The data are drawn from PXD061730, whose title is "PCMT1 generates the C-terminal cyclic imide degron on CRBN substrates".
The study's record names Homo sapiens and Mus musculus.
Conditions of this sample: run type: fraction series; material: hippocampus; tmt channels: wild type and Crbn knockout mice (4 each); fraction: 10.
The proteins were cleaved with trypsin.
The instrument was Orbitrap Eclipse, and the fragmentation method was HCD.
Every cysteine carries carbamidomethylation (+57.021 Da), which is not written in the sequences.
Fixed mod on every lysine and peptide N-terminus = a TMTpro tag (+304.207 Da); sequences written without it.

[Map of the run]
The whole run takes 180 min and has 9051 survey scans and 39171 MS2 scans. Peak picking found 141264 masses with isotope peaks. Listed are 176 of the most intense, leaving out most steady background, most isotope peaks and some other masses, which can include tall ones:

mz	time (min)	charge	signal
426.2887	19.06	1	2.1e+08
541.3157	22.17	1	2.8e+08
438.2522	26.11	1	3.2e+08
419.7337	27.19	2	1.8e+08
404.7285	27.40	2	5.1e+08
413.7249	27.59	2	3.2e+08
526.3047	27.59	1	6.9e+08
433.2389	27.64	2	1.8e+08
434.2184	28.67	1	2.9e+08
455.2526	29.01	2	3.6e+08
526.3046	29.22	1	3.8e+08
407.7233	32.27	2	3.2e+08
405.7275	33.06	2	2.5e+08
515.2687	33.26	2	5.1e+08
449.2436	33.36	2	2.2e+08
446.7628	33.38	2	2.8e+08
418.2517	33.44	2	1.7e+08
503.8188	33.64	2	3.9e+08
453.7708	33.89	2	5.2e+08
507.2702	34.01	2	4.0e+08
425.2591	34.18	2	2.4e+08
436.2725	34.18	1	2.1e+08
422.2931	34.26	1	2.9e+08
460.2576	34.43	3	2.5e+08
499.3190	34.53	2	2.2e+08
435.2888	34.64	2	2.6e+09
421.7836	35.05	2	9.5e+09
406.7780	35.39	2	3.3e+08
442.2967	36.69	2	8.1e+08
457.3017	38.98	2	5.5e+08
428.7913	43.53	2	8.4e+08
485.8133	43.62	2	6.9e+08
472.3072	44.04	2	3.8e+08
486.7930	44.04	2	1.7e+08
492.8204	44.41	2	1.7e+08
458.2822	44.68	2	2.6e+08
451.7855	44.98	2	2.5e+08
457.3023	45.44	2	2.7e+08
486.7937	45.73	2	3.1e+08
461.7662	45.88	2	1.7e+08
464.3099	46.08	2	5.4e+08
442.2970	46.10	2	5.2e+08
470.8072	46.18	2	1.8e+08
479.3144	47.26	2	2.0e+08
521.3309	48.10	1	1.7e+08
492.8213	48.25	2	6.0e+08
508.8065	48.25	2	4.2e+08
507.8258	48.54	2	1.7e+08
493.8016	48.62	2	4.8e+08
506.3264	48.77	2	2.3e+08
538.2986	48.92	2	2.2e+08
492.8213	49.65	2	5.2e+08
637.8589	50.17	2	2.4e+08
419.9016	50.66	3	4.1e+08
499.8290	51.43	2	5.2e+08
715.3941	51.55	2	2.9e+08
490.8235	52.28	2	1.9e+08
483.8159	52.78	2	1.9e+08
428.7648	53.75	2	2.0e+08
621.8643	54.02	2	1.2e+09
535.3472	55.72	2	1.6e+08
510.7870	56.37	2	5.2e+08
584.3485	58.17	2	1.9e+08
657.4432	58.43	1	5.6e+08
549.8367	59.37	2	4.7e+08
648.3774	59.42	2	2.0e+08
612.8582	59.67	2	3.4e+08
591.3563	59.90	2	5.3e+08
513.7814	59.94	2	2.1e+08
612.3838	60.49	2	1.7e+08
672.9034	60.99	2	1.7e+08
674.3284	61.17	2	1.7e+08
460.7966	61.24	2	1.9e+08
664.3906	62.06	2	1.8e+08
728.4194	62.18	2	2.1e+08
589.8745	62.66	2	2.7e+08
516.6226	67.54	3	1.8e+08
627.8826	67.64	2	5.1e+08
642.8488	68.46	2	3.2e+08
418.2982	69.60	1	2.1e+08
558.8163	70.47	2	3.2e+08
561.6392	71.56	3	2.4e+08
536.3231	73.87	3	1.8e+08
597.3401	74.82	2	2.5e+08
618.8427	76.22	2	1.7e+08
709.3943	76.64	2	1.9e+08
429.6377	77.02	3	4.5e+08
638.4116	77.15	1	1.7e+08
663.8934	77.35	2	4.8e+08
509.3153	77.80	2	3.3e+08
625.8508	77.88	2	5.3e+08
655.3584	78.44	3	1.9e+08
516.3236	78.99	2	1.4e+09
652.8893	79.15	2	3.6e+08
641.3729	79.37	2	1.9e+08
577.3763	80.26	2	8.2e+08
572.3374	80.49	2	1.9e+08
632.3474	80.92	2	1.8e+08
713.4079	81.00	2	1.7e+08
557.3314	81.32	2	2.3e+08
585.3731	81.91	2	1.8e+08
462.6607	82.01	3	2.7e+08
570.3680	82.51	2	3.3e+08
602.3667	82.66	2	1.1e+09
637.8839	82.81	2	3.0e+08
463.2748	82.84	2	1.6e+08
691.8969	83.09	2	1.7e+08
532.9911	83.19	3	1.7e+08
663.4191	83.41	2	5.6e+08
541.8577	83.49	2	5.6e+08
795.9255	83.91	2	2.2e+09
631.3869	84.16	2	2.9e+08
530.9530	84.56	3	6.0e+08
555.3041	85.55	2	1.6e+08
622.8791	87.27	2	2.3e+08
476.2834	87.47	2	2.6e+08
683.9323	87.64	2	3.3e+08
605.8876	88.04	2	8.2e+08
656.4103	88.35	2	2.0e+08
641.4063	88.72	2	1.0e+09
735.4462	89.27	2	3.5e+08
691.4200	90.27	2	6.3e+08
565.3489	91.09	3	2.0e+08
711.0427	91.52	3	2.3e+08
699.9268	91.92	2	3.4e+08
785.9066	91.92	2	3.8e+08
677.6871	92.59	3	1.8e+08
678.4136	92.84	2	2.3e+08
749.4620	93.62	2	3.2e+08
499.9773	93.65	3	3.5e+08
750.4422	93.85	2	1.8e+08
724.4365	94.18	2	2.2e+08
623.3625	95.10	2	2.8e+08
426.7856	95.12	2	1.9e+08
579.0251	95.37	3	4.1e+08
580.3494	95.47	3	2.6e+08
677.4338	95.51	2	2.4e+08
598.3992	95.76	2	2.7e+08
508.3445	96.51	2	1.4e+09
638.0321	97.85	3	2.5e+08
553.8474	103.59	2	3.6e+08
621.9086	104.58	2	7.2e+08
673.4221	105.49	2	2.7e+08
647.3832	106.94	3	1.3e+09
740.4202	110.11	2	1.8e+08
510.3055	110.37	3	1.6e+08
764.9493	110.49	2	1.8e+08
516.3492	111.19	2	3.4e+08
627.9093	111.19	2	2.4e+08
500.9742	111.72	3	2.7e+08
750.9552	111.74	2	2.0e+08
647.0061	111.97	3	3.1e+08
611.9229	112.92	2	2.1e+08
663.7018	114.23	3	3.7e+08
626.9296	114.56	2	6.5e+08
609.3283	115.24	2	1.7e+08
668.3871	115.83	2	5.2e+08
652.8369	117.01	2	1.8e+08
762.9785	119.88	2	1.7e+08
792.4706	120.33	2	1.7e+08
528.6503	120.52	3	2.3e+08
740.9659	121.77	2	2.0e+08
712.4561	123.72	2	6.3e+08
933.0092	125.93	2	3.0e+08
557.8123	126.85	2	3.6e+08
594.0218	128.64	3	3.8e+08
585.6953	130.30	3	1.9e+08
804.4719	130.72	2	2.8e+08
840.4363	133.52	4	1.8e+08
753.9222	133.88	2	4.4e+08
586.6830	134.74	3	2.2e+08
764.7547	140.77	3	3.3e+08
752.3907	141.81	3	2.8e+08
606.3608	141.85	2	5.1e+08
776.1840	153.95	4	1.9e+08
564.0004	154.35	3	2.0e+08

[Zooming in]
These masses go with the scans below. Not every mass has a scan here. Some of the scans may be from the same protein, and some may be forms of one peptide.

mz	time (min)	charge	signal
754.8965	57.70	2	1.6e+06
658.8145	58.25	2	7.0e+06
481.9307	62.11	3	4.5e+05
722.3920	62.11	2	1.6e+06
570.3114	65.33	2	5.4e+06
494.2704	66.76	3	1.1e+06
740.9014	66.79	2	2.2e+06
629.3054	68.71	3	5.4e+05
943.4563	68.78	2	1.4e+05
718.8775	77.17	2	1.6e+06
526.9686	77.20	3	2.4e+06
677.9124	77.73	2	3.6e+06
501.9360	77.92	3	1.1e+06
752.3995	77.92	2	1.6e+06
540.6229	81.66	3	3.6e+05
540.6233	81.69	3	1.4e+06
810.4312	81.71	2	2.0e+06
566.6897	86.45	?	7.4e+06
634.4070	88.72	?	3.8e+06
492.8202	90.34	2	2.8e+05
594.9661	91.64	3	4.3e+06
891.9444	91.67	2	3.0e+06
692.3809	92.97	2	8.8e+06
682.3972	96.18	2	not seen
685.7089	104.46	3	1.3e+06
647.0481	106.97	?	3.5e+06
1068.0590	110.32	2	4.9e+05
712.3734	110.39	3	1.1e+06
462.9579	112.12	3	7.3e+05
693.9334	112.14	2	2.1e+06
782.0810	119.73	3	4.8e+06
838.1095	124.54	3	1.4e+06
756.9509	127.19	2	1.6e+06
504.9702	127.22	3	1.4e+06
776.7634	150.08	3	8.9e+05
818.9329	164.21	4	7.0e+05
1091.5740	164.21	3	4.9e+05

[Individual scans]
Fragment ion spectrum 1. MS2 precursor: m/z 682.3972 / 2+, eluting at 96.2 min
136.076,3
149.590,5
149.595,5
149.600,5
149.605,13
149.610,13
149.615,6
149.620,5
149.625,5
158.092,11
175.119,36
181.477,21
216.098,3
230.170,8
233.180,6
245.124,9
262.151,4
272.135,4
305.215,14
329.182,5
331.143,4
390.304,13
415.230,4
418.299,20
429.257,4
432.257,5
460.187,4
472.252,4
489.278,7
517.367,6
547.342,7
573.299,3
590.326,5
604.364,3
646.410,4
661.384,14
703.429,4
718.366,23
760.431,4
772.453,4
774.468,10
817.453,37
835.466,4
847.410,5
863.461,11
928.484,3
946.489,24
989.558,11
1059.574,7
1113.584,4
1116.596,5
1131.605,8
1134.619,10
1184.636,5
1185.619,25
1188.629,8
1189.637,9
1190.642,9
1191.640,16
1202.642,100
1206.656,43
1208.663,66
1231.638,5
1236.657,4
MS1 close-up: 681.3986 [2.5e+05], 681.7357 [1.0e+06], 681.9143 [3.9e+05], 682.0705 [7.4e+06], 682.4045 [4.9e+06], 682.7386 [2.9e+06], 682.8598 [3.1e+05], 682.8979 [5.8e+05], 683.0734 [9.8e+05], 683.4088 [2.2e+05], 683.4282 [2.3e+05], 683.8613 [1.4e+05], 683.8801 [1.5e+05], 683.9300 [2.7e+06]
Plausible peptides: {"LEGGLTGGLSR": "99%"}
Assigned peaks: y1-NH3 (158.092), y1 (175.119), int(TGG) (216.098), y2-NH3 (245.124), y2 (262.151), tag ion (305.215), int(GGLT) (329.182), a1 (390.304), y4-NH3 (415.230), b1 (418.299), y4 (432.257), y5-NH3 (472.252), y5 (489.278), b2 (547.342), y6-NH3 (573.299), y6 (590.326), b3 (604.364), b4 (661.384), y8 (760.431), b5 (774.468), y9 (817.453), y10-H2O (928.484), y10 (946.489), b8 (989.558)
Probable co-eluting peptide: LVEGCLVGGR [z=2] - b2 (517.367), b3 (646.410), b4 (703.429), y7 (718.366), y8 (847.410), b5 (863.461)

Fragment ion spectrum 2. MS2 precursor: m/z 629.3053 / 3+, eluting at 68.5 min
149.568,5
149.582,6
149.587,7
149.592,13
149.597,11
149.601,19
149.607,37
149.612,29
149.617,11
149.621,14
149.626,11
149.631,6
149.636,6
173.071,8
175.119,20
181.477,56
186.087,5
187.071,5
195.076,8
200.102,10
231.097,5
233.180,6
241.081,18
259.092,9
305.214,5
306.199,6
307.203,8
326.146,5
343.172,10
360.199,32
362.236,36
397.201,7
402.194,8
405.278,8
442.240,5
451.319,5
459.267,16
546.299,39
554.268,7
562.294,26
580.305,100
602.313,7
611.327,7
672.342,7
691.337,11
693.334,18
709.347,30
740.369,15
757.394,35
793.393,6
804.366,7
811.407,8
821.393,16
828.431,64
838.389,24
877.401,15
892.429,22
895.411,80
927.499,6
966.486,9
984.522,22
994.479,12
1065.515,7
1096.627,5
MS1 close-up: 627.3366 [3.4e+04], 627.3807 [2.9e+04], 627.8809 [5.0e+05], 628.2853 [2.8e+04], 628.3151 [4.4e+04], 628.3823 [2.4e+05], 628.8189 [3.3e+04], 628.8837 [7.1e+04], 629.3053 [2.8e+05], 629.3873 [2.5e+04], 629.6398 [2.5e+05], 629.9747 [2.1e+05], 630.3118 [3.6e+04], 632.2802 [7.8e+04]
Plausible peptides: {"GW[Dioxidation]EEGVAQM[Oxidation]SVGQR": "90%"}
Assigned peaks: y1 (175.119), int(GQ) (186.087), int(EG) (187.071), int(AQ) (200.102), int(EE-CO) (231.097), int(EE-H2O) (241.081), int(EE) (259.092), tag ion (305.214), y3-NH3 (343.172), y3 (360.199), b1 (362.236), y7-H2O^2 (402.194), y4-NH3 (442.240), y4 (459.267), y5 (546.299), b2-H2O (562.294), b2 (580.305), b3-H2O (691.337), y6 (693.334), b3 (709.347), y7-CH4SO (757.394), y7-NH3 (804.366), y7 (821.393), y8-CH4SO (828.431), b4 (838.389), b5-H2O (877.401), y8 (892.429), b5 (895.411), y9-CH4SO (927.499), a6 (966.486), y10-CH4SO (984.522), b6 (994.479), b7 (1065.515)

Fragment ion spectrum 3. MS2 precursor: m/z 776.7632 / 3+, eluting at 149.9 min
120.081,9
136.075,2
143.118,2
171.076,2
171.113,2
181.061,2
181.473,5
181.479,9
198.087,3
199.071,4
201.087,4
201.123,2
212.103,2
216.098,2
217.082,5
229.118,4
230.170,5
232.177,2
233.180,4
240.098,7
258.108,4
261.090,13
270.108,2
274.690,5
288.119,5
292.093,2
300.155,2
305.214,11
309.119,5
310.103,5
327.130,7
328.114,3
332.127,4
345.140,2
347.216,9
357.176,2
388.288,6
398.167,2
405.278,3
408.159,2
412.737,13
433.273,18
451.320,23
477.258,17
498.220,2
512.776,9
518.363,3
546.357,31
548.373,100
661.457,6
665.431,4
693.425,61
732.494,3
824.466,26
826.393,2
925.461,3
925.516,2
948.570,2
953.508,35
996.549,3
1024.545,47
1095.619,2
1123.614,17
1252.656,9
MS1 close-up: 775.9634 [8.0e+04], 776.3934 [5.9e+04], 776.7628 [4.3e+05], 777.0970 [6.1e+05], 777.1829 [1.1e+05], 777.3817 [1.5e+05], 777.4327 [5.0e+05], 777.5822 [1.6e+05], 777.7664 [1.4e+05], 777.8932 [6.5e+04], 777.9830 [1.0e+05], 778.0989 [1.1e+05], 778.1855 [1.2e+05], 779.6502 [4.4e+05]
Plausible peptides: {"QLFMEAVEQSEALPK": "99%"}
Assigned peaks: imm F (120.081), int(AV-CO) (143.118), int(AV) (171.113), int(QS-H2O) (198.087), int(SE-H2O) (199.071), int(EA) (201.087), int(VE-CO) (201.123), int(QS) (216.098), int(SE) (217.082), int(VE) (229.118), int(EQ-H2O) (240.098), int(EQ) (258.108), int(ME) (261.090), int(SEA-H2O) (270.108), y2^2 (274.690), int(SEA) (288.119), int(EAV) (300.155), tag ion (305.214), int(EQS-H2O) (327.130), int(MEA) (332.127), int(EQS) (345.140), int(VEQ) (357.176), a1 (405.278), int(FME) (408.159), b1 (433.273), y1 (451.320), a2 (518.363), b2 (546.357), y2 (548.373), y3 (661.457), a3 (665.431), b3 (693.425), y4 (732.494), b4 (824.466), a5 (925.516), y6 (948.570), b5 (953.508), a6 (996.549), b6 (1024.545), a7 (1095.619), b7 (1123.614), b8 (1252.656)

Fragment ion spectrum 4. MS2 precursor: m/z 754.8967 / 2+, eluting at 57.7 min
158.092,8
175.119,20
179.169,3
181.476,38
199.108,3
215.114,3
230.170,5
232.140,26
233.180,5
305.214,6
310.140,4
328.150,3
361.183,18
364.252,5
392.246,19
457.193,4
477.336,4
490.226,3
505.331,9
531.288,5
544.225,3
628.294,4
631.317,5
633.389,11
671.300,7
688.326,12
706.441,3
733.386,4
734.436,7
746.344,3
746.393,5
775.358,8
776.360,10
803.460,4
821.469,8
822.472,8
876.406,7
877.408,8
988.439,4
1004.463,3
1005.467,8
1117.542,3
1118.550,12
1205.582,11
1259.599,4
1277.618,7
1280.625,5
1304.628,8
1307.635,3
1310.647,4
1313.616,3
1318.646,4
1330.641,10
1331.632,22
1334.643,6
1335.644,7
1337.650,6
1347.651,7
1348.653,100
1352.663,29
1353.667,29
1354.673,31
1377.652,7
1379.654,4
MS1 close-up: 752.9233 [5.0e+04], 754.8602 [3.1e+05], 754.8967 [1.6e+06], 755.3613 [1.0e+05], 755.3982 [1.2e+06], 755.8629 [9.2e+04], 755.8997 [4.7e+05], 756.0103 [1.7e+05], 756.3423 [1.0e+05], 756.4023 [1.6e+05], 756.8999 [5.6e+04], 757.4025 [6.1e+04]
Plausible peptides: {"SIQTSPTEEGR": "99%"}
Assigned peaks: y1-NH3 (158.092), y1 (175.119), y2-NH3 (215.114), y2 (232.140), tag ion (305.214), int(PTE-H2O) (310.140), int(PTE) (328.150), y3 (361.183), a1 (364.252), b1 (392.246), int(PTEE) (457.193), a2 (477.336), y4 (490.226), b2 (505.331), b3 (633.389), y6-NH3 (671.300), y6 (688.326), a4 (706.441), b4 (734.436), y7 (775.358), b5-H2O (803.460), b5 (821.469), y8 (876.406), y9 (1004.463), y10 (1117.542)

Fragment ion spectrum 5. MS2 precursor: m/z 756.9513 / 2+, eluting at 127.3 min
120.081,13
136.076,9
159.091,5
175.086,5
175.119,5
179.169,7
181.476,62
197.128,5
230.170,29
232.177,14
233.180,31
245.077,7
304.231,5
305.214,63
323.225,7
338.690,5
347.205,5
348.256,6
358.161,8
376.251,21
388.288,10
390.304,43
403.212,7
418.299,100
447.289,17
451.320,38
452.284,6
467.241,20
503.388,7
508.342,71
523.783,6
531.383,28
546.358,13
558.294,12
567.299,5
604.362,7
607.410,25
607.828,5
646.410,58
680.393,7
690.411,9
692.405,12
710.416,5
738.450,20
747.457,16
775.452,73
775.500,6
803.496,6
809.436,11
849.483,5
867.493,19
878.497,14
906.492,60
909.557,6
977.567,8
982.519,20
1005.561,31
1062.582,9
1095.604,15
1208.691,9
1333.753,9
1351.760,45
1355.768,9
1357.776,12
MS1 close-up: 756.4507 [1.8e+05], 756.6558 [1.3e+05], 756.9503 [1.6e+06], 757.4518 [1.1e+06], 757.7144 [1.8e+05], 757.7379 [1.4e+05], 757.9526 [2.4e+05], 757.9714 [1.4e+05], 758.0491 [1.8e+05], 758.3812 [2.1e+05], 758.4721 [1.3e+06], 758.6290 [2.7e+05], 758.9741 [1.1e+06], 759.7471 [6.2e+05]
Plausible peptides: {"LIDEMVGK": "99%"}
Assigned peaks: int(DE) (245.077), tag ion (305.214), int(IDE) (358.161), a1 (390.304), b1 (418.299), y1 (451.320), a2 (503.388), y2 (508.342), b2 (531.383), y3 (607.410), b3 (646.410), y4 (738.450), a4 (747.457), b4 (775.452), y5-H2O (849.483), y5 (867.493), a5 (878.497), b5 (906.492), a6 (977.567), y6 (982.519), b6 (1005.561), b7 (1062.582), y7 (1095.604)

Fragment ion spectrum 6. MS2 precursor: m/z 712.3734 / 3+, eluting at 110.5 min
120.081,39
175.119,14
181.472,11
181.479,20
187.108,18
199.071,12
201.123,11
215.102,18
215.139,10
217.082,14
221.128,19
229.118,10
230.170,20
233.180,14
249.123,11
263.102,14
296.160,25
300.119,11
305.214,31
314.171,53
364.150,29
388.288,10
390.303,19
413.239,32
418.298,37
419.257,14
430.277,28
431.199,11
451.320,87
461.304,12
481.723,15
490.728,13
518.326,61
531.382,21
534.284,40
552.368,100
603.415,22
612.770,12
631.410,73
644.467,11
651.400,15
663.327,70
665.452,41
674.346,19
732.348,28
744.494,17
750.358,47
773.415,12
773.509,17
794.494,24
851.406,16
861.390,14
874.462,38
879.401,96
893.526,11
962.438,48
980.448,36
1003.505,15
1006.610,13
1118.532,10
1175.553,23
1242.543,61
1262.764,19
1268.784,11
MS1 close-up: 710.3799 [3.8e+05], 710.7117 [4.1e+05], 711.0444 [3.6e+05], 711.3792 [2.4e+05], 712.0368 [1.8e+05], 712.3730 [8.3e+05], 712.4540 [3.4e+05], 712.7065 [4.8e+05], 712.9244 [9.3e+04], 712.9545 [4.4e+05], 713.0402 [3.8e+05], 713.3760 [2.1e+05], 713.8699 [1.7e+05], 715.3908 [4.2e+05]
Plausible peptides: {"NDESETFDVELTK": "99%"}
Assigned peaks: imm F (120.081), int(DV-CO) (187.108), int(ES-H2O) (199.071), int(VE-CO) (201.123), int(DV) (215.102), int(LT) (215.139), int(ES) (217.082), int(TF-CO) (221.128), int(VE) (229.118), int(TF) (249.123), int(FD) (263.102), tag ion (305.214), int(TFD) (364.150), b1 (419.257), y1 (451.320), b2 (534.284), y2 (552.368), b3 (663.327), y3 (665.452), b4-H2O (732.348), b4 (750.358), y4 (794.494), a5 (851.406), b5-H2O (861.390), b5 (879.401), b6-H2O (962.438), b6 (980.448), b8 (1242.543)

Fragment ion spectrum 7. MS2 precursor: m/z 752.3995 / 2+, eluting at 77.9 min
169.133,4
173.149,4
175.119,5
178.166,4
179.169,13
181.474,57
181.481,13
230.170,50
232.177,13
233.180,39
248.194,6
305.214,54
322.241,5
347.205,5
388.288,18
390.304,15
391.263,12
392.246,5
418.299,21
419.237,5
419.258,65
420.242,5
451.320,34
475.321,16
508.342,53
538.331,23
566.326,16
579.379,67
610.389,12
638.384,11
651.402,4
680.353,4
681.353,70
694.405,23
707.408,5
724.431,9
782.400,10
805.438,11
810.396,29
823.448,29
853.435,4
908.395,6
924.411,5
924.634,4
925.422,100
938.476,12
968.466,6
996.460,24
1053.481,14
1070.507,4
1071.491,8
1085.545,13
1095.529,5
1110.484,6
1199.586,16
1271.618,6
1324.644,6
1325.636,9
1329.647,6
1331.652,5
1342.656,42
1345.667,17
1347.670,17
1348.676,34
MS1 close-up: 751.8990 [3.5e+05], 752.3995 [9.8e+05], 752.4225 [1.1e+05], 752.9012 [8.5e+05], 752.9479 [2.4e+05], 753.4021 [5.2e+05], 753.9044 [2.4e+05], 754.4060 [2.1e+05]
Plausible peptides: {"NFDEDAGK": "99%"}
Assigned peaks: tag ion (305.214), a1 (391.263), b1 (419.258), y1 (451.320), y2 (508.342), a2 (538.331), b2 (566.326), y3 (579.379), b3 (681.353), y4 (694.405), a4 (782.400), y5-H2O (805.438), b4 (810.396), y5 (823.448), b5-NH3 (908.395), b5 (925.422), y6 (938.476), a6 (968.466), b6 (996.460), b7 (1053.481), y7 (1085.545)

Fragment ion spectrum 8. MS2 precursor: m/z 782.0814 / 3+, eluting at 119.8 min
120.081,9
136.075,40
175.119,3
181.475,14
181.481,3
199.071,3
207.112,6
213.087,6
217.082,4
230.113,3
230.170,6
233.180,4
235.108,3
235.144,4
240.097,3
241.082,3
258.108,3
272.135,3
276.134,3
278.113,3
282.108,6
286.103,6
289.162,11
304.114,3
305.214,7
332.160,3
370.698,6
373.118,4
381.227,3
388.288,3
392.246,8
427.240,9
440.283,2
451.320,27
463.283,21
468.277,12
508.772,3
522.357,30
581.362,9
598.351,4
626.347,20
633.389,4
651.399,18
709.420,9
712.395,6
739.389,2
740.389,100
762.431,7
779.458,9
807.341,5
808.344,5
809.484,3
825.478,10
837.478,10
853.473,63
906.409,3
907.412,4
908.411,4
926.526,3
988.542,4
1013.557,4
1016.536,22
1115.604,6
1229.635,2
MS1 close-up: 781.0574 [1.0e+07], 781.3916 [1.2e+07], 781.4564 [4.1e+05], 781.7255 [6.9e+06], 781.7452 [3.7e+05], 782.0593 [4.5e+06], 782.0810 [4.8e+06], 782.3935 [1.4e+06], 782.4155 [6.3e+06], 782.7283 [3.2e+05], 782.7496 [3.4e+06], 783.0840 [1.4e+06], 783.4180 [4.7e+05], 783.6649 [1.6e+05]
Plausible peptides: {"SAYNIYVSESFQEAK": "99%"}
Assigned peaks: imm F (120.081), imm Y (136.075), int(SE-H2O) (199.071), int(AY-CO) (207.112), int(SE) (217.082), int(QE-CO) (230.113), int(AY) (235.108), int(QE-H2O) (240.097), int(QE) (258.108), int(FQ) (276.134), int(YN) (278.113), int(SES-H2O) (286.103), int(SES) (304.114), tag ion (305.214), y4-H2O^2 (381.227), b1 (392.246), y1 (451.320), b2 (463.283), y2 (522.357), a3 (598.351), b3 (626.347), y3-H2O (633.389), y3 (651.399), a4 (712.395), b4 (740.389), y4-NH3 (762.431), y4 (779.458), a5 (825.478), b5 (853.473), y5 (926.526), a6 (988.542), y6 (1013.557), b6 (1016.536), b7 (1115.604), y8 (1229.635)
Probable co-eluting peptide: YLQQPDCLLVGTNMDNR [z=3] - y1 (175.119), y2 (289.162), b2 (581.362), b3 (709.420), y7 (807.341), b4 (837.478), y8 (906.409)

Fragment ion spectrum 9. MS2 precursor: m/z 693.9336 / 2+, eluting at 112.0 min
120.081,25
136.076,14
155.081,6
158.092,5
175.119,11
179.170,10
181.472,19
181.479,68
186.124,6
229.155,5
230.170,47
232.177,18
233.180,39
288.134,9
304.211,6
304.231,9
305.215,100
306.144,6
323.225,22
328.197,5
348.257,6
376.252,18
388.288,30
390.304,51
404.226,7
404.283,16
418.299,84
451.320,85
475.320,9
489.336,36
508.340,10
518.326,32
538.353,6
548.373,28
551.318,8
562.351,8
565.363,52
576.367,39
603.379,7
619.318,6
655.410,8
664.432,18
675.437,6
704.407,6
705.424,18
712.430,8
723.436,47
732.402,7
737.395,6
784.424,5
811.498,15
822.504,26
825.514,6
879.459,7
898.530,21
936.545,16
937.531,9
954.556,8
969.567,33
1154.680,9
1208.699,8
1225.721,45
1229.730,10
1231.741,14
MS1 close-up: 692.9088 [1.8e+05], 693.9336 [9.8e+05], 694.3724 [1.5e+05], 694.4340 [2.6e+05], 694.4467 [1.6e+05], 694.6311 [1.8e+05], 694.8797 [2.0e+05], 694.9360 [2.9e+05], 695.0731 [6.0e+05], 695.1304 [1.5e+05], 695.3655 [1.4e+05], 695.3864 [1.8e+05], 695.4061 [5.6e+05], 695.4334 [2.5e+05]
Plausible peptides: {"IASFVNK": "99%"}
Assigned peaks: imm F (120.081), int(ASF-H2O) (288.134), tag ion (305.215), int(ASF) (306.144), a1 (390.304), b1 (418.299), y1 (451.320), b2 (489.336), a3 (548.373), y2 (565.363), b3 (576.367), y3 (664.432), b4-H2O (705.424), b4 (723.436), y4 (811.498), b5 (822.504), y5 (898.530), b6 (936.545), y6 (969.567)

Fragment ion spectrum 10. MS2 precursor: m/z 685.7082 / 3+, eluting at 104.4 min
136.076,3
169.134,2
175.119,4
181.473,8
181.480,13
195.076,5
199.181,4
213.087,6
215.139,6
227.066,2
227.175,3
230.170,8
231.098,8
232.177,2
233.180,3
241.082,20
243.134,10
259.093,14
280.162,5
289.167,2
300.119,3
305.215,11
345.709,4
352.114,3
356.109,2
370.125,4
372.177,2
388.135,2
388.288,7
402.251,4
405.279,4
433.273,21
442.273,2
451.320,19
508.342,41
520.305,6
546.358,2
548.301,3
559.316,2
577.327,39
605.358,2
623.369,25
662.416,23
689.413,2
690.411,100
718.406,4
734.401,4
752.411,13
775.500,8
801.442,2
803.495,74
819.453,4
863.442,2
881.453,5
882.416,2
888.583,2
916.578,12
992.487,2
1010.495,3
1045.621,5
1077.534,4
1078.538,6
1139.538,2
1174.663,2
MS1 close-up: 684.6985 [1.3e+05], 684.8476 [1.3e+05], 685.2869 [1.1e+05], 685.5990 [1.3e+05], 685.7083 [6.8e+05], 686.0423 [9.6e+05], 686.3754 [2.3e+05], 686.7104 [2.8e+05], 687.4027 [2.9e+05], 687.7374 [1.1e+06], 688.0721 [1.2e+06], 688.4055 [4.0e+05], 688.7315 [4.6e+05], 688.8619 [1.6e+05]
Plausible peptides: {"QSGLLLEEEEDGK": "99%"}
Assigned peaks: int(LL-CO) (199.181), int(LE-CO) (215.139), int(LL) (227.175), int(EE-CO) (231.098), int(EE-H2O) (241.082), int(LE) (243.134), int(EE) (259.093), tag ion (305.215), int(EEE-H2O) (370.125), int(LEE) (372.177), int(EEE) (388.135), a1 (405.279), b1 (433.273), y1 (451.320), y2 (508.342), b2 (520.305), b3-H2O (559.316), b3 (577.327), y3-H2O (605.358), y3 (623.369), a4 (662.416), b4 (690.411), y4-H2O (734.401), y4 (752.411), a5 (775.500), b5 (803.495), y5-H2O (863.442), y5 (881.453), a6 (888.583), b6 (916.578), y6-H2O (992.487), y6 (1010.495), b7 (1045.621), y7 (1139.538), b8 (1174.663)

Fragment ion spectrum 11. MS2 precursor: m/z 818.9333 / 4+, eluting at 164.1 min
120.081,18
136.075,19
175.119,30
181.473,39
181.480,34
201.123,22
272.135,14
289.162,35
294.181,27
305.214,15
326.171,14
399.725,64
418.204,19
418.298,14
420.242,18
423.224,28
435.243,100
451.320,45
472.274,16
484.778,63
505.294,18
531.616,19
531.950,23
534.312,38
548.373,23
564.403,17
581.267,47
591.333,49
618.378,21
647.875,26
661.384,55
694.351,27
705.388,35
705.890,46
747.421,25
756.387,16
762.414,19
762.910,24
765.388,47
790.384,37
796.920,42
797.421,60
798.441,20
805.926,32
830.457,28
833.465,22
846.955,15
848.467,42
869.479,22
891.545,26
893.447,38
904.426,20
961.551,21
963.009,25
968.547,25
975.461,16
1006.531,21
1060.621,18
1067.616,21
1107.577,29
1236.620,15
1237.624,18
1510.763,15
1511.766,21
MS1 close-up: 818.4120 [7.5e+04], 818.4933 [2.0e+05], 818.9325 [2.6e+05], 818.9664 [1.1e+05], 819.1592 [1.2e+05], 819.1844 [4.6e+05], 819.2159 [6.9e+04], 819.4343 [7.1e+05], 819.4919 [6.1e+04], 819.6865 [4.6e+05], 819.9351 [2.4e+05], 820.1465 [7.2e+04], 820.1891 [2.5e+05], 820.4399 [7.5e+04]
Plausible peptides: {"DIQHAVVNLDNSVVDLETLQALYENR": "99%"}
Assigned peaks: imm Y (136.075), y1 (175.119), y2-NH3 (272.135), y2 (289.162), tag ion (305.214), b4^2 (399.725), y3 (418.204), b1 (420.242), b5^2 (435.243), b6^2 (484.778), b7^2 (534.312), y4 (581.267), b8^2 (591.333), b9^2 (647.875), b3 (661.384), y5 (694.351), b10^2 (705.388), b10^2 isotope (705.890), b11^2 (762.414), b11^2 isotope (762.910), y6 (765.388), b12-H2O^2 (796.920), b12-H2O^2 isotope (797.421), b4 (798.441), b12^2 (805.926), b13-NH3^2 (846.955), b5 (869.479), y7 (893.447), b6 (968.547), y8 (1006.531), b7 (1067.616), y9 (1107.577), y10 (1236.620), y10 isotope (1237.624)

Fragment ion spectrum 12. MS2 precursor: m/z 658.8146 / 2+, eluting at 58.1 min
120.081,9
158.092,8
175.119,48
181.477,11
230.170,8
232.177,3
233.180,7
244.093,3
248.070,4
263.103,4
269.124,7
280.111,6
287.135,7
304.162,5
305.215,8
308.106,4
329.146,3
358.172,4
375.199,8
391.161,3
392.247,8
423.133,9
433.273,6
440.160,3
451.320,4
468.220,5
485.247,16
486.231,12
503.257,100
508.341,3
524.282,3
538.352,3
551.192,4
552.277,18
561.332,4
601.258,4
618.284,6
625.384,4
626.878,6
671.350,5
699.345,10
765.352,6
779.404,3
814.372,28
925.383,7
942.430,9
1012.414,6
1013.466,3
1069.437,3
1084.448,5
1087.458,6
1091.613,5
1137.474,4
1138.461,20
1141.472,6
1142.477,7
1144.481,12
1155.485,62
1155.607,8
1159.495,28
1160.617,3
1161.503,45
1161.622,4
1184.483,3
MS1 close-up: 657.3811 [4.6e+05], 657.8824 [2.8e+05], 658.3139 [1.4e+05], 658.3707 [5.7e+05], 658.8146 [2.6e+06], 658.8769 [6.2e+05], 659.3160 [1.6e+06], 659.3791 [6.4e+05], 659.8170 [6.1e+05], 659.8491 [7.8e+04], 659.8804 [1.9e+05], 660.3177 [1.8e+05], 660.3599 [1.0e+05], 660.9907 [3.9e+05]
Plausible peptides: {"SCFDQAER": "99%"}
Assigned peaks: imm F (120.081), y1-NH3 (158.092), y1 (175.119), int(DQ) (244.093), int(FD) (263.103), int(CF-CO) (280.111), y2-NH3 (287.135), y2 (304.162), tag ion (305.215), int(CF) (308.106), int(QAE) (329.146), y3-NH3 (358.172), y3 (375.199), int(FDQ) (391.161), b1 (392.247), int(CFD) (423.133), y4-H2O (485.247), y4-NH3 (486.231), y4 (503.257), a2 (524.282), int(CFDQ) (551.192), b2 (552.277), y5-NH3 (601.258), y5 (618.284), a3 (671.350), b3 (699.345), y6 (765.352), b4 (814.372), y7 (925.383), b5 (942.430), b6 (1013.466)

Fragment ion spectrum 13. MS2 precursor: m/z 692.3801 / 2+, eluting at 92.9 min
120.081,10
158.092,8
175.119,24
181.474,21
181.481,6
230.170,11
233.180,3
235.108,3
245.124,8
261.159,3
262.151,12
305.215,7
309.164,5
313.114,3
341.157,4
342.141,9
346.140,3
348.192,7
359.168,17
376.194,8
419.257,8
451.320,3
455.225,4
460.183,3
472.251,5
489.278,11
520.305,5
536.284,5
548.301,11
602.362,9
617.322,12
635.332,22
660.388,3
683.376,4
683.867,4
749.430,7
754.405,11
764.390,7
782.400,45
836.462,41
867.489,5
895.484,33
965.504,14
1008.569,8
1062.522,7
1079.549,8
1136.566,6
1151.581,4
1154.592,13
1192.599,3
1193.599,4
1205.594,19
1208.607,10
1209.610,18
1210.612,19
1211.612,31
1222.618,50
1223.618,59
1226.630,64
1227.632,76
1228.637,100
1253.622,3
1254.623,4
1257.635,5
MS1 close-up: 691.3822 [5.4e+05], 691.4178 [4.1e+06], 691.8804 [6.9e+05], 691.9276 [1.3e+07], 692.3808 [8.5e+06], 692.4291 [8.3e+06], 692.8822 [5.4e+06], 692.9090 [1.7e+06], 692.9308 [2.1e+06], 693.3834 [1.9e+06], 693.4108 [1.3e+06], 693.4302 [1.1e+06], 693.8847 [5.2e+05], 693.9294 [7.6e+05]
Plausible peptides: {"NESFLLNSR": "99%"}
Assigned peaks: imm F (120.081), y1-NH3 (158.092), y1 (175.119), y2-NH3 (245.124), y2 (262.151), tag ion (305.215), int(SFL) (348.192), y3-NH3 (359.168), y3 (376.194), b1 (419.257), y4-NH3 (472.251), y4 (489.278), a2 (520.305), b2 (548.301), y5 (602.362), b3-H2O (617.322), b3 (635.332), prec-H2O^2 (683.376), prec-NH3^2 (683.867), y6 (749.430), a4 (754.405), b4-H2O (764.390), b4 (782.400), y7 (836.462), a5 (867.489), b5 (895.484), y8 (965.504), b6 (1008.569)

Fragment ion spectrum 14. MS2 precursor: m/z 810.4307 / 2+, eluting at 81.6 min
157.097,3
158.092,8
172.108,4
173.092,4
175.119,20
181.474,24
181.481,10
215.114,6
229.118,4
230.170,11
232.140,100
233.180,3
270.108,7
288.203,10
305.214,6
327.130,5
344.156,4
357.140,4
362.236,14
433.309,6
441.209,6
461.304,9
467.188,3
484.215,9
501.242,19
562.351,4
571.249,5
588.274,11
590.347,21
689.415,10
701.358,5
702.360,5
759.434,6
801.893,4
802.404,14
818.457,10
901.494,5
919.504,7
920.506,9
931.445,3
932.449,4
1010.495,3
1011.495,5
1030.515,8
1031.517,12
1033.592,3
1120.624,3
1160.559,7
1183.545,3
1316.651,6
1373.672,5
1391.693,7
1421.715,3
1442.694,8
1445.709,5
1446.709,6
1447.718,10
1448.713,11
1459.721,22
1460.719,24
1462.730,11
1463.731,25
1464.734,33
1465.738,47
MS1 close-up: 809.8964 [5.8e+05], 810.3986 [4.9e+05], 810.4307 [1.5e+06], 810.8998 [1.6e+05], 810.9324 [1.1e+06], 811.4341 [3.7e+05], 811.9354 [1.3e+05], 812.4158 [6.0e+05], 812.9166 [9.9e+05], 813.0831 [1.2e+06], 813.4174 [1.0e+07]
Plausible peptides: {"GVQ[Deamidated]VETISPGDGR": "99%"}
Assigned peaks: y1-NH3 (158.092), y1 (175.119), y2-NH3 (215.114), int(VQ[Deamidated]) (229.118), y2 (232.140), int(PGD) (270.108), tag ion (305.214), int(PGDG) (327.130), int(SPGD) (357.140), b1 (362.236), a2 (433.309), b2 (461.304), y5-NH3 (484.215), y5 (501.242), a3 (562.351), y6-NH3 (571.249), y6 (588.274), b3 (590.347), b4 (689.415), y7 (701.358), y8 (802.404), b5 (818.457), b6-H2O (901.494), b6 (919.504), y9 (931.445), y10 (1030.515)

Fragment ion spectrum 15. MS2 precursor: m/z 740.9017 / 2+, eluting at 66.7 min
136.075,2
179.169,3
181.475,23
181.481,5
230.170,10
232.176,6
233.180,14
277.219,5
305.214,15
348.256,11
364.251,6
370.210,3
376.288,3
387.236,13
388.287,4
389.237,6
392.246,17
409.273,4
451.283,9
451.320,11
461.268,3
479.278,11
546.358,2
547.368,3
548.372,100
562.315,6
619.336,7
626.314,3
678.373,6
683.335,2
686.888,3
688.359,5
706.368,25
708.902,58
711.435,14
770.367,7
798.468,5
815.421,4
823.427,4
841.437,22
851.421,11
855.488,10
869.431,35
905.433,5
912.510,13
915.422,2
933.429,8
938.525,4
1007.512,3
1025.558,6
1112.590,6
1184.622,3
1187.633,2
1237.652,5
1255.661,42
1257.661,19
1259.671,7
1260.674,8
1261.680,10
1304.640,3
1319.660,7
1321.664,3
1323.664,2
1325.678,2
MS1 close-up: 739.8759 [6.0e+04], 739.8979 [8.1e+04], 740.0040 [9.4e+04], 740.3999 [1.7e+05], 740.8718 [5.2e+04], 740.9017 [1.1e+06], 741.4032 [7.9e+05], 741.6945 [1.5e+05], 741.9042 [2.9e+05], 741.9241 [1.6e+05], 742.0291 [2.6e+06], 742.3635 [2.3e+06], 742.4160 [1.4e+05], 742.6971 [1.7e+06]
Plausible peptides: {"SSM[Oxidation]GSYPK": "99%"}
Assigned peaks: imm Y (136.075), tag ion (305.214), a1 (364.251), b1 (392.246), a2 (451.283), y1 (451.320), b2-H2O (461.268), b2 (479.278), y2 (548.372), b3-CH4SO (562.315), b4-CH4SO (619.336), b3 (626.314), b4 (683.335), b5-CH4SO (706.368), prec-CH4SO^2 (708.902), y3 (711.435), b5 (770.367), y4 (798.468), y5 (855.488), b6-CH4SO (869.431), a6 (905.433), b6-H2O (915.422), b6 (933.429), y6-CH4SO (938.525), y7-CH4SO (1025.558)

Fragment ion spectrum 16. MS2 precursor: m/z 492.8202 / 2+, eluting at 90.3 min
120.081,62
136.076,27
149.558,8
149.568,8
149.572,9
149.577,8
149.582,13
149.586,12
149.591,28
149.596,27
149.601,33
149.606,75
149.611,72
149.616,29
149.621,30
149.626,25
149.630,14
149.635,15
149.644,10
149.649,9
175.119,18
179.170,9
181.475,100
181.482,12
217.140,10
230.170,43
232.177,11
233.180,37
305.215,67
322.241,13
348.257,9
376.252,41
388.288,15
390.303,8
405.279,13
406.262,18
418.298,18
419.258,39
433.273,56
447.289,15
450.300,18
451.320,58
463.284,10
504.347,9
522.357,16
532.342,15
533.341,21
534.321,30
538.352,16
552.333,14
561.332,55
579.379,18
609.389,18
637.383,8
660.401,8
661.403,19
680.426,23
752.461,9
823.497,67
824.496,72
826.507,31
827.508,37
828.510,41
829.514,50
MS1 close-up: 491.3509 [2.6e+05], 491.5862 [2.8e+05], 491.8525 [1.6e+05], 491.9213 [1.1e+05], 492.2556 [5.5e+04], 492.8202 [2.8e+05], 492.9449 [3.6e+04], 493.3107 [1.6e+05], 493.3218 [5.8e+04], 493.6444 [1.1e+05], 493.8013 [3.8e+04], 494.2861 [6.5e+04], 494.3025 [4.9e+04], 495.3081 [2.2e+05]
Plausible peptides: unassigned

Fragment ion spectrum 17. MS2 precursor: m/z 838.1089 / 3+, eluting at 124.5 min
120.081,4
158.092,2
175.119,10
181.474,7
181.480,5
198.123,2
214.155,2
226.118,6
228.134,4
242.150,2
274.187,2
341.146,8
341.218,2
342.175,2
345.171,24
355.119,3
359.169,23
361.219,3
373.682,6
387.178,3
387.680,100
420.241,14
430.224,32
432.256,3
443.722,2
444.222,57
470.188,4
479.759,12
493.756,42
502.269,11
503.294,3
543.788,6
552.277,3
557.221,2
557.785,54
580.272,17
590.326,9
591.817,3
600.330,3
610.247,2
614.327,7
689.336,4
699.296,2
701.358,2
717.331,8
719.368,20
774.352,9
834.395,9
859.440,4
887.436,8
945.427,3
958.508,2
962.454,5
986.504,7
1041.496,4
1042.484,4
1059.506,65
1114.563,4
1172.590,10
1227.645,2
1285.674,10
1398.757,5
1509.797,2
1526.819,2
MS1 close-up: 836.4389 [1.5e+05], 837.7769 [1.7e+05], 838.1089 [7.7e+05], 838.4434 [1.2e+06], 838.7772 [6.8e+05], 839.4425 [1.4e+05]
Plausible peptides: {"DCHGLVQILIPQDESAASVR": "99%"}
Assigned peaks: y1-NH3 (158.092), y1 (175.119), int(PQ-CO) (198.123), int(QI-CO) (214.155), int(PQ) (226.118), int(VQ) (228.134), int(QI) (242.150), y2 (274.187), int(PQD) (341.146), int(LVQ) (341.218), int(CHG) (355.119), b3^2 (359.169), y3 (361.219), b4^2 (387.680), b1 (420.241), y4 (432.256), b5^2 (444.222), int(PQDE) (470.188), b6^2 (493.756), y5 (503.294), a2 (552.277), int(PQDES) (557.221), b7^2 (557.785), b2 (580.272), y6 (590.326), b8^2 (614.327), a3 (689.336), y7-H2O (701.358), b3 (717.331), y7 (719.368), b4 (774.352), y8 (834.395), a5 (859.440), b5 (887.436), y9-NH3 (945.427), y18-NH3^2 (958.508), y9 (962.454), b6 (986.504), y10-H2O (1041.496), y10-NH3 (1042.484), y10 (1059.506), b7 (1114.563), y11 (1172.590), b8 (1227.645), y12 (1285.674), y13 (1398.757), y14-NH3 (1509.797), y14 (1526.819)

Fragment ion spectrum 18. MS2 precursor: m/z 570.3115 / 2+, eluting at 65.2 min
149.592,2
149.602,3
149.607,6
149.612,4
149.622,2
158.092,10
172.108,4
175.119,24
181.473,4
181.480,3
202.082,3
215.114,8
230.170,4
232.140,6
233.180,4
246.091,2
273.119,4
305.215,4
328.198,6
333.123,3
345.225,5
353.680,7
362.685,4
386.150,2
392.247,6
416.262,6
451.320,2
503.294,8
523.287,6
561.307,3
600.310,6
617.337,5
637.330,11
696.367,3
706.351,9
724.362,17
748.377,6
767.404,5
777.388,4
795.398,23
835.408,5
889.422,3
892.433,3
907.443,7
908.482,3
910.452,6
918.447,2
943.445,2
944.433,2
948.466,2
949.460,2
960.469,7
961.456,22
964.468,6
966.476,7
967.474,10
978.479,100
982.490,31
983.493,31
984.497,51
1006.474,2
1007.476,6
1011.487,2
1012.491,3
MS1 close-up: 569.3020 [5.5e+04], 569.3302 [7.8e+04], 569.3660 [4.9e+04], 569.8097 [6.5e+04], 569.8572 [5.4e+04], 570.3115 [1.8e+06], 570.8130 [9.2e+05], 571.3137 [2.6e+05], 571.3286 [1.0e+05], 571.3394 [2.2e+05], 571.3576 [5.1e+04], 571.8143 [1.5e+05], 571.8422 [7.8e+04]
Plausible peptides: {"SMNSALGR": "99%"}
Assigned peaks: y1-NH3 (158.092), y1 (175.119), y2-NH3 (215.114), y2 (232.140), int(NSA) (273.119), tag ion (305.215), y3-NH3 (328.198), int(MNS) (333.123), y3 (345.225), b1 (392.247), y4 (416.262), y5 (503.294), b2 (523.287), prec-H2O^2 (561.307), y6-NH3 (600.310), y6 (617.337), b3 (637.330), a4 (696.367), b4-H2O (706.351), b4 (724.362), y7 (748.377), a5 (767.404), b5-H2O (777.388), b5 (795.398), b6 (908.482)

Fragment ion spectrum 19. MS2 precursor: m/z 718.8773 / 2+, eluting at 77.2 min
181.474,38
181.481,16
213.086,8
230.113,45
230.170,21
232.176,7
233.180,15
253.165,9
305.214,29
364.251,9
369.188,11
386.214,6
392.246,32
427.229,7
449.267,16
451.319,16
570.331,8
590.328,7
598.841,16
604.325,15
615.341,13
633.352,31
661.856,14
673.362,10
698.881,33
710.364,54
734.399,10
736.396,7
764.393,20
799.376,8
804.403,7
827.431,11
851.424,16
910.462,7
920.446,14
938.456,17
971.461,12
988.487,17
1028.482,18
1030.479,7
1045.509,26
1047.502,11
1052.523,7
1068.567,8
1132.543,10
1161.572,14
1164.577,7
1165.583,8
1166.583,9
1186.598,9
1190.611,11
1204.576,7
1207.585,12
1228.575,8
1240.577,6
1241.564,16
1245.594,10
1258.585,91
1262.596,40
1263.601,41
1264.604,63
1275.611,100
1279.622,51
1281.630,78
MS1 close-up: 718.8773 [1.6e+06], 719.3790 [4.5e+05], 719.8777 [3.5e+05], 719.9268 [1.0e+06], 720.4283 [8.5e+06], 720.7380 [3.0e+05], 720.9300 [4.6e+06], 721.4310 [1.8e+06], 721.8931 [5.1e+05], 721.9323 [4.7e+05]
Plausible peptides: {"SGPSMSSLRPN": "99%"}
Assigned peaks: y2-NH3 (213.086), y2 (230.113), tag ion (305.214), a1 (364.251), y3-NH3 (369.188), y3 (386.214), b1 (392.246), b2 (449.267), b9^2 (604.325), b4-H2O (615.341), b4 (633.352), y6 (673.362), prec-NH3^2 (710.364), a5 (736.396), b5 (764.393), y7 (804.403), b6 (851.424), a7 (910.462), b7-H2O (920.446), b7 (938.456), y9-NH3 (971.461), y9 (988.487), y10-NH3 (1028.482), y10 (1045.509), b9-NH3 (1190.611)

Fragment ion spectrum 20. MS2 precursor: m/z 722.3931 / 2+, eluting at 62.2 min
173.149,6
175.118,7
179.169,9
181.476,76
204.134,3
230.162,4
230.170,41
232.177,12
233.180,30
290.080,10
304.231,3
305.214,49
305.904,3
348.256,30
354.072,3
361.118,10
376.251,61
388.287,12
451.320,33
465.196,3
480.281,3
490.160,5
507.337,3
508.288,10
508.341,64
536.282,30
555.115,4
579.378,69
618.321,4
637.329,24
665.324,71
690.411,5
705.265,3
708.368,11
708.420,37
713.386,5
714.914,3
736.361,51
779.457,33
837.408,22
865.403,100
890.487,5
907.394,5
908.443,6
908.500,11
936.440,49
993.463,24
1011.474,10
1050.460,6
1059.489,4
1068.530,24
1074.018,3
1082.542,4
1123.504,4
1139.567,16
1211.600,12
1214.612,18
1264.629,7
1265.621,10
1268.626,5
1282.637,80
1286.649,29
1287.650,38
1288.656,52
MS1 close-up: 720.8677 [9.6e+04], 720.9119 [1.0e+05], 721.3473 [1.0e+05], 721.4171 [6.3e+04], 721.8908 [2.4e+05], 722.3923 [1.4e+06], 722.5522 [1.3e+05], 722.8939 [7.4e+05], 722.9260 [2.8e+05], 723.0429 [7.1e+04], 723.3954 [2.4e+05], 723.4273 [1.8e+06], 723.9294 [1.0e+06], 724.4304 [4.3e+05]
Plausible peptides: {"ACEAEAGK": "99%"}
Assigned peaks: int(CE) (290.080), tag ion (305.214), a1 (348.256), int(CEA) (361.118), b1 (376.251), y1 (451.320), int(CEAE) (490.160), a2 (508.288), y2 (508.341), b2 (536.282), y3 (579.378), a3 (637.329), b3 (665.324), y4-H2O (690.411), a4 (708.368), y4 (708.420), prec-H2O^2 (713.386), b4 (736.361), y5 (779.457), a5 (837.408), b5 (865.403), y6-H2O (890.487), a6 (908.443), y6 (908.500), b6 (936.440), b7 (993.463), y7 (1068.530)

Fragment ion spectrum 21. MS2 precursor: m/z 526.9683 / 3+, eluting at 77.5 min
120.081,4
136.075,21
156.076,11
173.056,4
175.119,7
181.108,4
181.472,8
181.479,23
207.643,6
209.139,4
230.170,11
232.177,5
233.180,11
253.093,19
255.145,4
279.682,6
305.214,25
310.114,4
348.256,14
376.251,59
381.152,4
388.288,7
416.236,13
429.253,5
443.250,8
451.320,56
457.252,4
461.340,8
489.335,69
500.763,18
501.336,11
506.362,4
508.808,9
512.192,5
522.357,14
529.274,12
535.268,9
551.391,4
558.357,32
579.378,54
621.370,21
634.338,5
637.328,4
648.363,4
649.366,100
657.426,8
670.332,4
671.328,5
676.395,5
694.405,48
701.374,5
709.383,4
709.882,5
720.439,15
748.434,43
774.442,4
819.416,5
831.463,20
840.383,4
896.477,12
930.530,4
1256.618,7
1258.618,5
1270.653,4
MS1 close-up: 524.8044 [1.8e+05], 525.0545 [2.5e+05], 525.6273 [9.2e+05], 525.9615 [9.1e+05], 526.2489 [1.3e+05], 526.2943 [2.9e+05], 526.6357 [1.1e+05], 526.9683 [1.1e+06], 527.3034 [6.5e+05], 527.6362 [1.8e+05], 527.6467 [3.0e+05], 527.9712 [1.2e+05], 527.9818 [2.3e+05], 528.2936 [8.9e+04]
Plausible peptides: {"AICVHDGAK": "99%"}
Assigned peaks: int(DG) (173.056), int(HD) (253.093), tag ion (305.214), int(HDG) (310.114), a1 (348.256), b1 (376.251), int(HDGA) (381.152), y5^2 (416.236), b5^2 (443.250), y1 (451.320), y6-NH3^2 (457.252), a2 (461.340), b2 (489.335), b6^2 (500.763), int(CVHD) (512.192), y2 (522.357), b7^2 (529.274), y3 (579.378), a3 (621.370), b3 (649.366), y4-H2O (676.395), y4 (694.405), a4 (720.439), b4 (748.434), y5 (831.463), y6 (930.530)

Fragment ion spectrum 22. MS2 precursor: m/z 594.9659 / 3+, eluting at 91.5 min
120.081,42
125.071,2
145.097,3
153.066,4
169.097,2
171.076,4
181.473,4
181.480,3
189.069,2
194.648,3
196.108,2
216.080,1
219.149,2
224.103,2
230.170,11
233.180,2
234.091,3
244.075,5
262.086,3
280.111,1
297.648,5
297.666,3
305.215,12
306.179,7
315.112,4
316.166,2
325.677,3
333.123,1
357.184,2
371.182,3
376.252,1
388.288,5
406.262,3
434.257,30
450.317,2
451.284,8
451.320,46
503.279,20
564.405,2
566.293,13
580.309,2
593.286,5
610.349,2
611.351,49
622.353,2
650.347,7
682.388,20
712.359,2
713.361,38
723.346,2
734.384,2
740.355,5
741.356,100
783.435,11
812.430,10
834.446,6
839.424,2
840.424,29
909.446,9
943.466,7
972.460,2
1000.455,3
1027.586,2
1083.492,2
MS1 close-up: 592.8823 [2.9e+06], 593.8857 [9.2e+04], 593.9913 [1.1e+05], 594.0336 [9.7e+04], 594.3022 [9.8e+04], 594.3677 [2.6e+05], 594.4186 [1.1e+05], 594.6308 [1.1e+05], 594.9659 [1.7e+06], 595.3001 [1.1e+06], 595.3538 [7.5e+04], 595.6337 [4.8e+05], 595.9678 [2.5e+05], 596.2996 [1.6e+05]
Plausible peptides: {"ECFVCTACK": "99%"}
Assigned peaks: imm F (120.081), int(CT-CO) (234.091), int(CT-H2O) (244.075), int(CT) (262.086), y2-NH3^2 (297.666), tag ion (305.215), y2^2 (306.179), int(CTA-H2O) (315.112), int(CTA) (333.123), a1 (406.262), b1 (434.257), y1 (451.320), a2 (566.293), y2 (611.351), y3 (682.388), a3 (713.361), b3-H2O (723.346), b3 (741.356), y4 (783.435), a4 (812.430), b4 (840.424), y5 (943.466), a5 (972.460), b5 (1000.455), b6-H2O (1083.492)

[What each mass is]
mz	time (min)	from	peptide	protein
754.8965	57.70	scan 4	SIQTSPTEEGR	Fmn2
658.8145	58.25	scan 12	SCFDQAER	Eef1d
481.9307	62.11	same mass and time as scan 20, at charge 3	ACEAEAGK	Fmn2
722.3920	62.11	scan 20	ACEAEAGK	Fmn2
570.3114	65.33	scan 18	SMNSALGR	Aimp2
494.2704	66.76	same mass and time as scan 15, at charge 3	SSM[Oxidation]GSYPK	Tfam
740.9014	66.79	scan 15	SSM[Oxidation]GSYPK	Tfam
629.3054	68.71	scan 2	GW[Dioxidation]EEGVAQM[Oxidation]SVGQR	Fkbp1a
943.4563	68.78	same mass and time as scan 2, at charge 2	GW[Dioxidation]EEGVAQM[Oxidation]SVGQR	Fkbp1a
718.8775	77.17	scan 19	SGPSMSSLRPN	Eef1d
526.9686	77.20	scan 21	AICVHDGAK	Dars2
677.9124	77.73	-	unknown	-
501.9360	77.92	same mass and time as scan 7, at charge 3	NFDEDAGK	Fmn2
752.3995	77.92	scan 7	NFDEDAGK	Fmn2
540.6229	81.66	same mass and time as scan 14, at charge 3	GVQ[Deamidated]VETISPGDGR	Fkbp1a
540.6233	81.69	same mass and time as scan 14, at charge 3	GVQ[Deamidated]VETISPGDGR	Fkbp1a
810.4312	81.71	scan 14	GVQ[Deamidated]VETISPGDGR	Fkbp1a
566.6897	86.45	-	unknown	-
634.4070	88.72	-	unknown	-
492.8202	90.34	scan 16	unknown	-
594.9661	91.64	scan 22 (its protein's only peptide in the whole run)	ECFVCTACK	Fhl2 (rests on one peptide)
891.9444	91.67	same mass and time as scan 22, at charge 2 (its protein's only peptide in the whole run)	ECFVCTACK	Fhl2 (rests on one peptide)
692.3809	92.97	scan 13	NESFLLNSR	Btbd8
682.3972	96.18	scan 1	LEGGLTGGLSR	Fmn2
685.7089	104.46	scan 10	QSGLLLEEEEDGK	Cfdp1
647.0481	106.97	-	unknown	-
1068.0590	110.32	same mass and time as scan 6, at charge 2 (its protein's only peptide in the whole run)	NDESETFDVELTK	Mpdz (rests on one peptide)
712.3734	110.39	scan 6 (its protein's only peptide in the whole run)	NDESETFDVELTK	Mpdz (rests on one peptide)
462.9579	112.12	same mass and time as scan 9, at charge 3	IASFVNK	Elmo1
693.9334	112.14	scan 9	IASFVNK	Elmo1
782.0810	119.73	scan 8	SAYNIYVSESFQEAK	Tfam
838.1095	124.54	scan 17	DCHGLVQILIPQDESAASVR	Dars2
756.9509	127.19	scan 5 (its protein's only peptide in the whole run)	LIDEMVGK	Rp2 (rests on one peptide)
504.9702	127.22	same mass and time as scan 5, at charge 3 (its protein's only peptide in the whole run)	LIDEMVGK	Rp2 (rests on one peptide)
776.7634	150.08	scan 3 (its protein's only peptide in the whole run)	QLFMEAVEQSEALPK	Tango2 (rests on one peptide)
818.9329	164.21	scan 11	DIQHAVVNLDNSVVDLETLQALYENR	Fmn2
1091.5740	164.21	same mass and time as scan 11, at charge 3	DIQHAVVNLDNSVVDLETLQALYENR	Fmn2

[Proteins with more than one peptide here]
- Scans 1, 4, 7, 11 and 20: 5 peptides of Formin-2 (Fmn2, Q9JL04). These scans cover residues 448-458, 720-730, 1237-1262, 1401-1408 and 1445-1452 of its 1578 residues.
- Scans 2 and 14: 2 peptides of Peptidyl-prolyl cis-trans isomerase FKBP1A (Fkbp1a, P26883). These scans cover residues 2-14 and 59-72 of its 108 residues.
- Scans 8 and 15: 2 peptides of Transcription factor A, mitochondrial (Tfam, P40630). These scans cover residues 43-50 and 159-173 of its 243 residues.
- Scans 12 and 19: 2 peptides of Elongation factor 1-delta (Eef1d, A0A0R4J1E2). These scans cover residues 179-186 and 367-377 of its 660 residues.
- Scans 17 and 21: 2 peptides of Aspartate--tRNA ligase, mitochondrial (Dars2, Q8BIP0). These scans cover residues 84-103 and 368-376 of its 653 residues.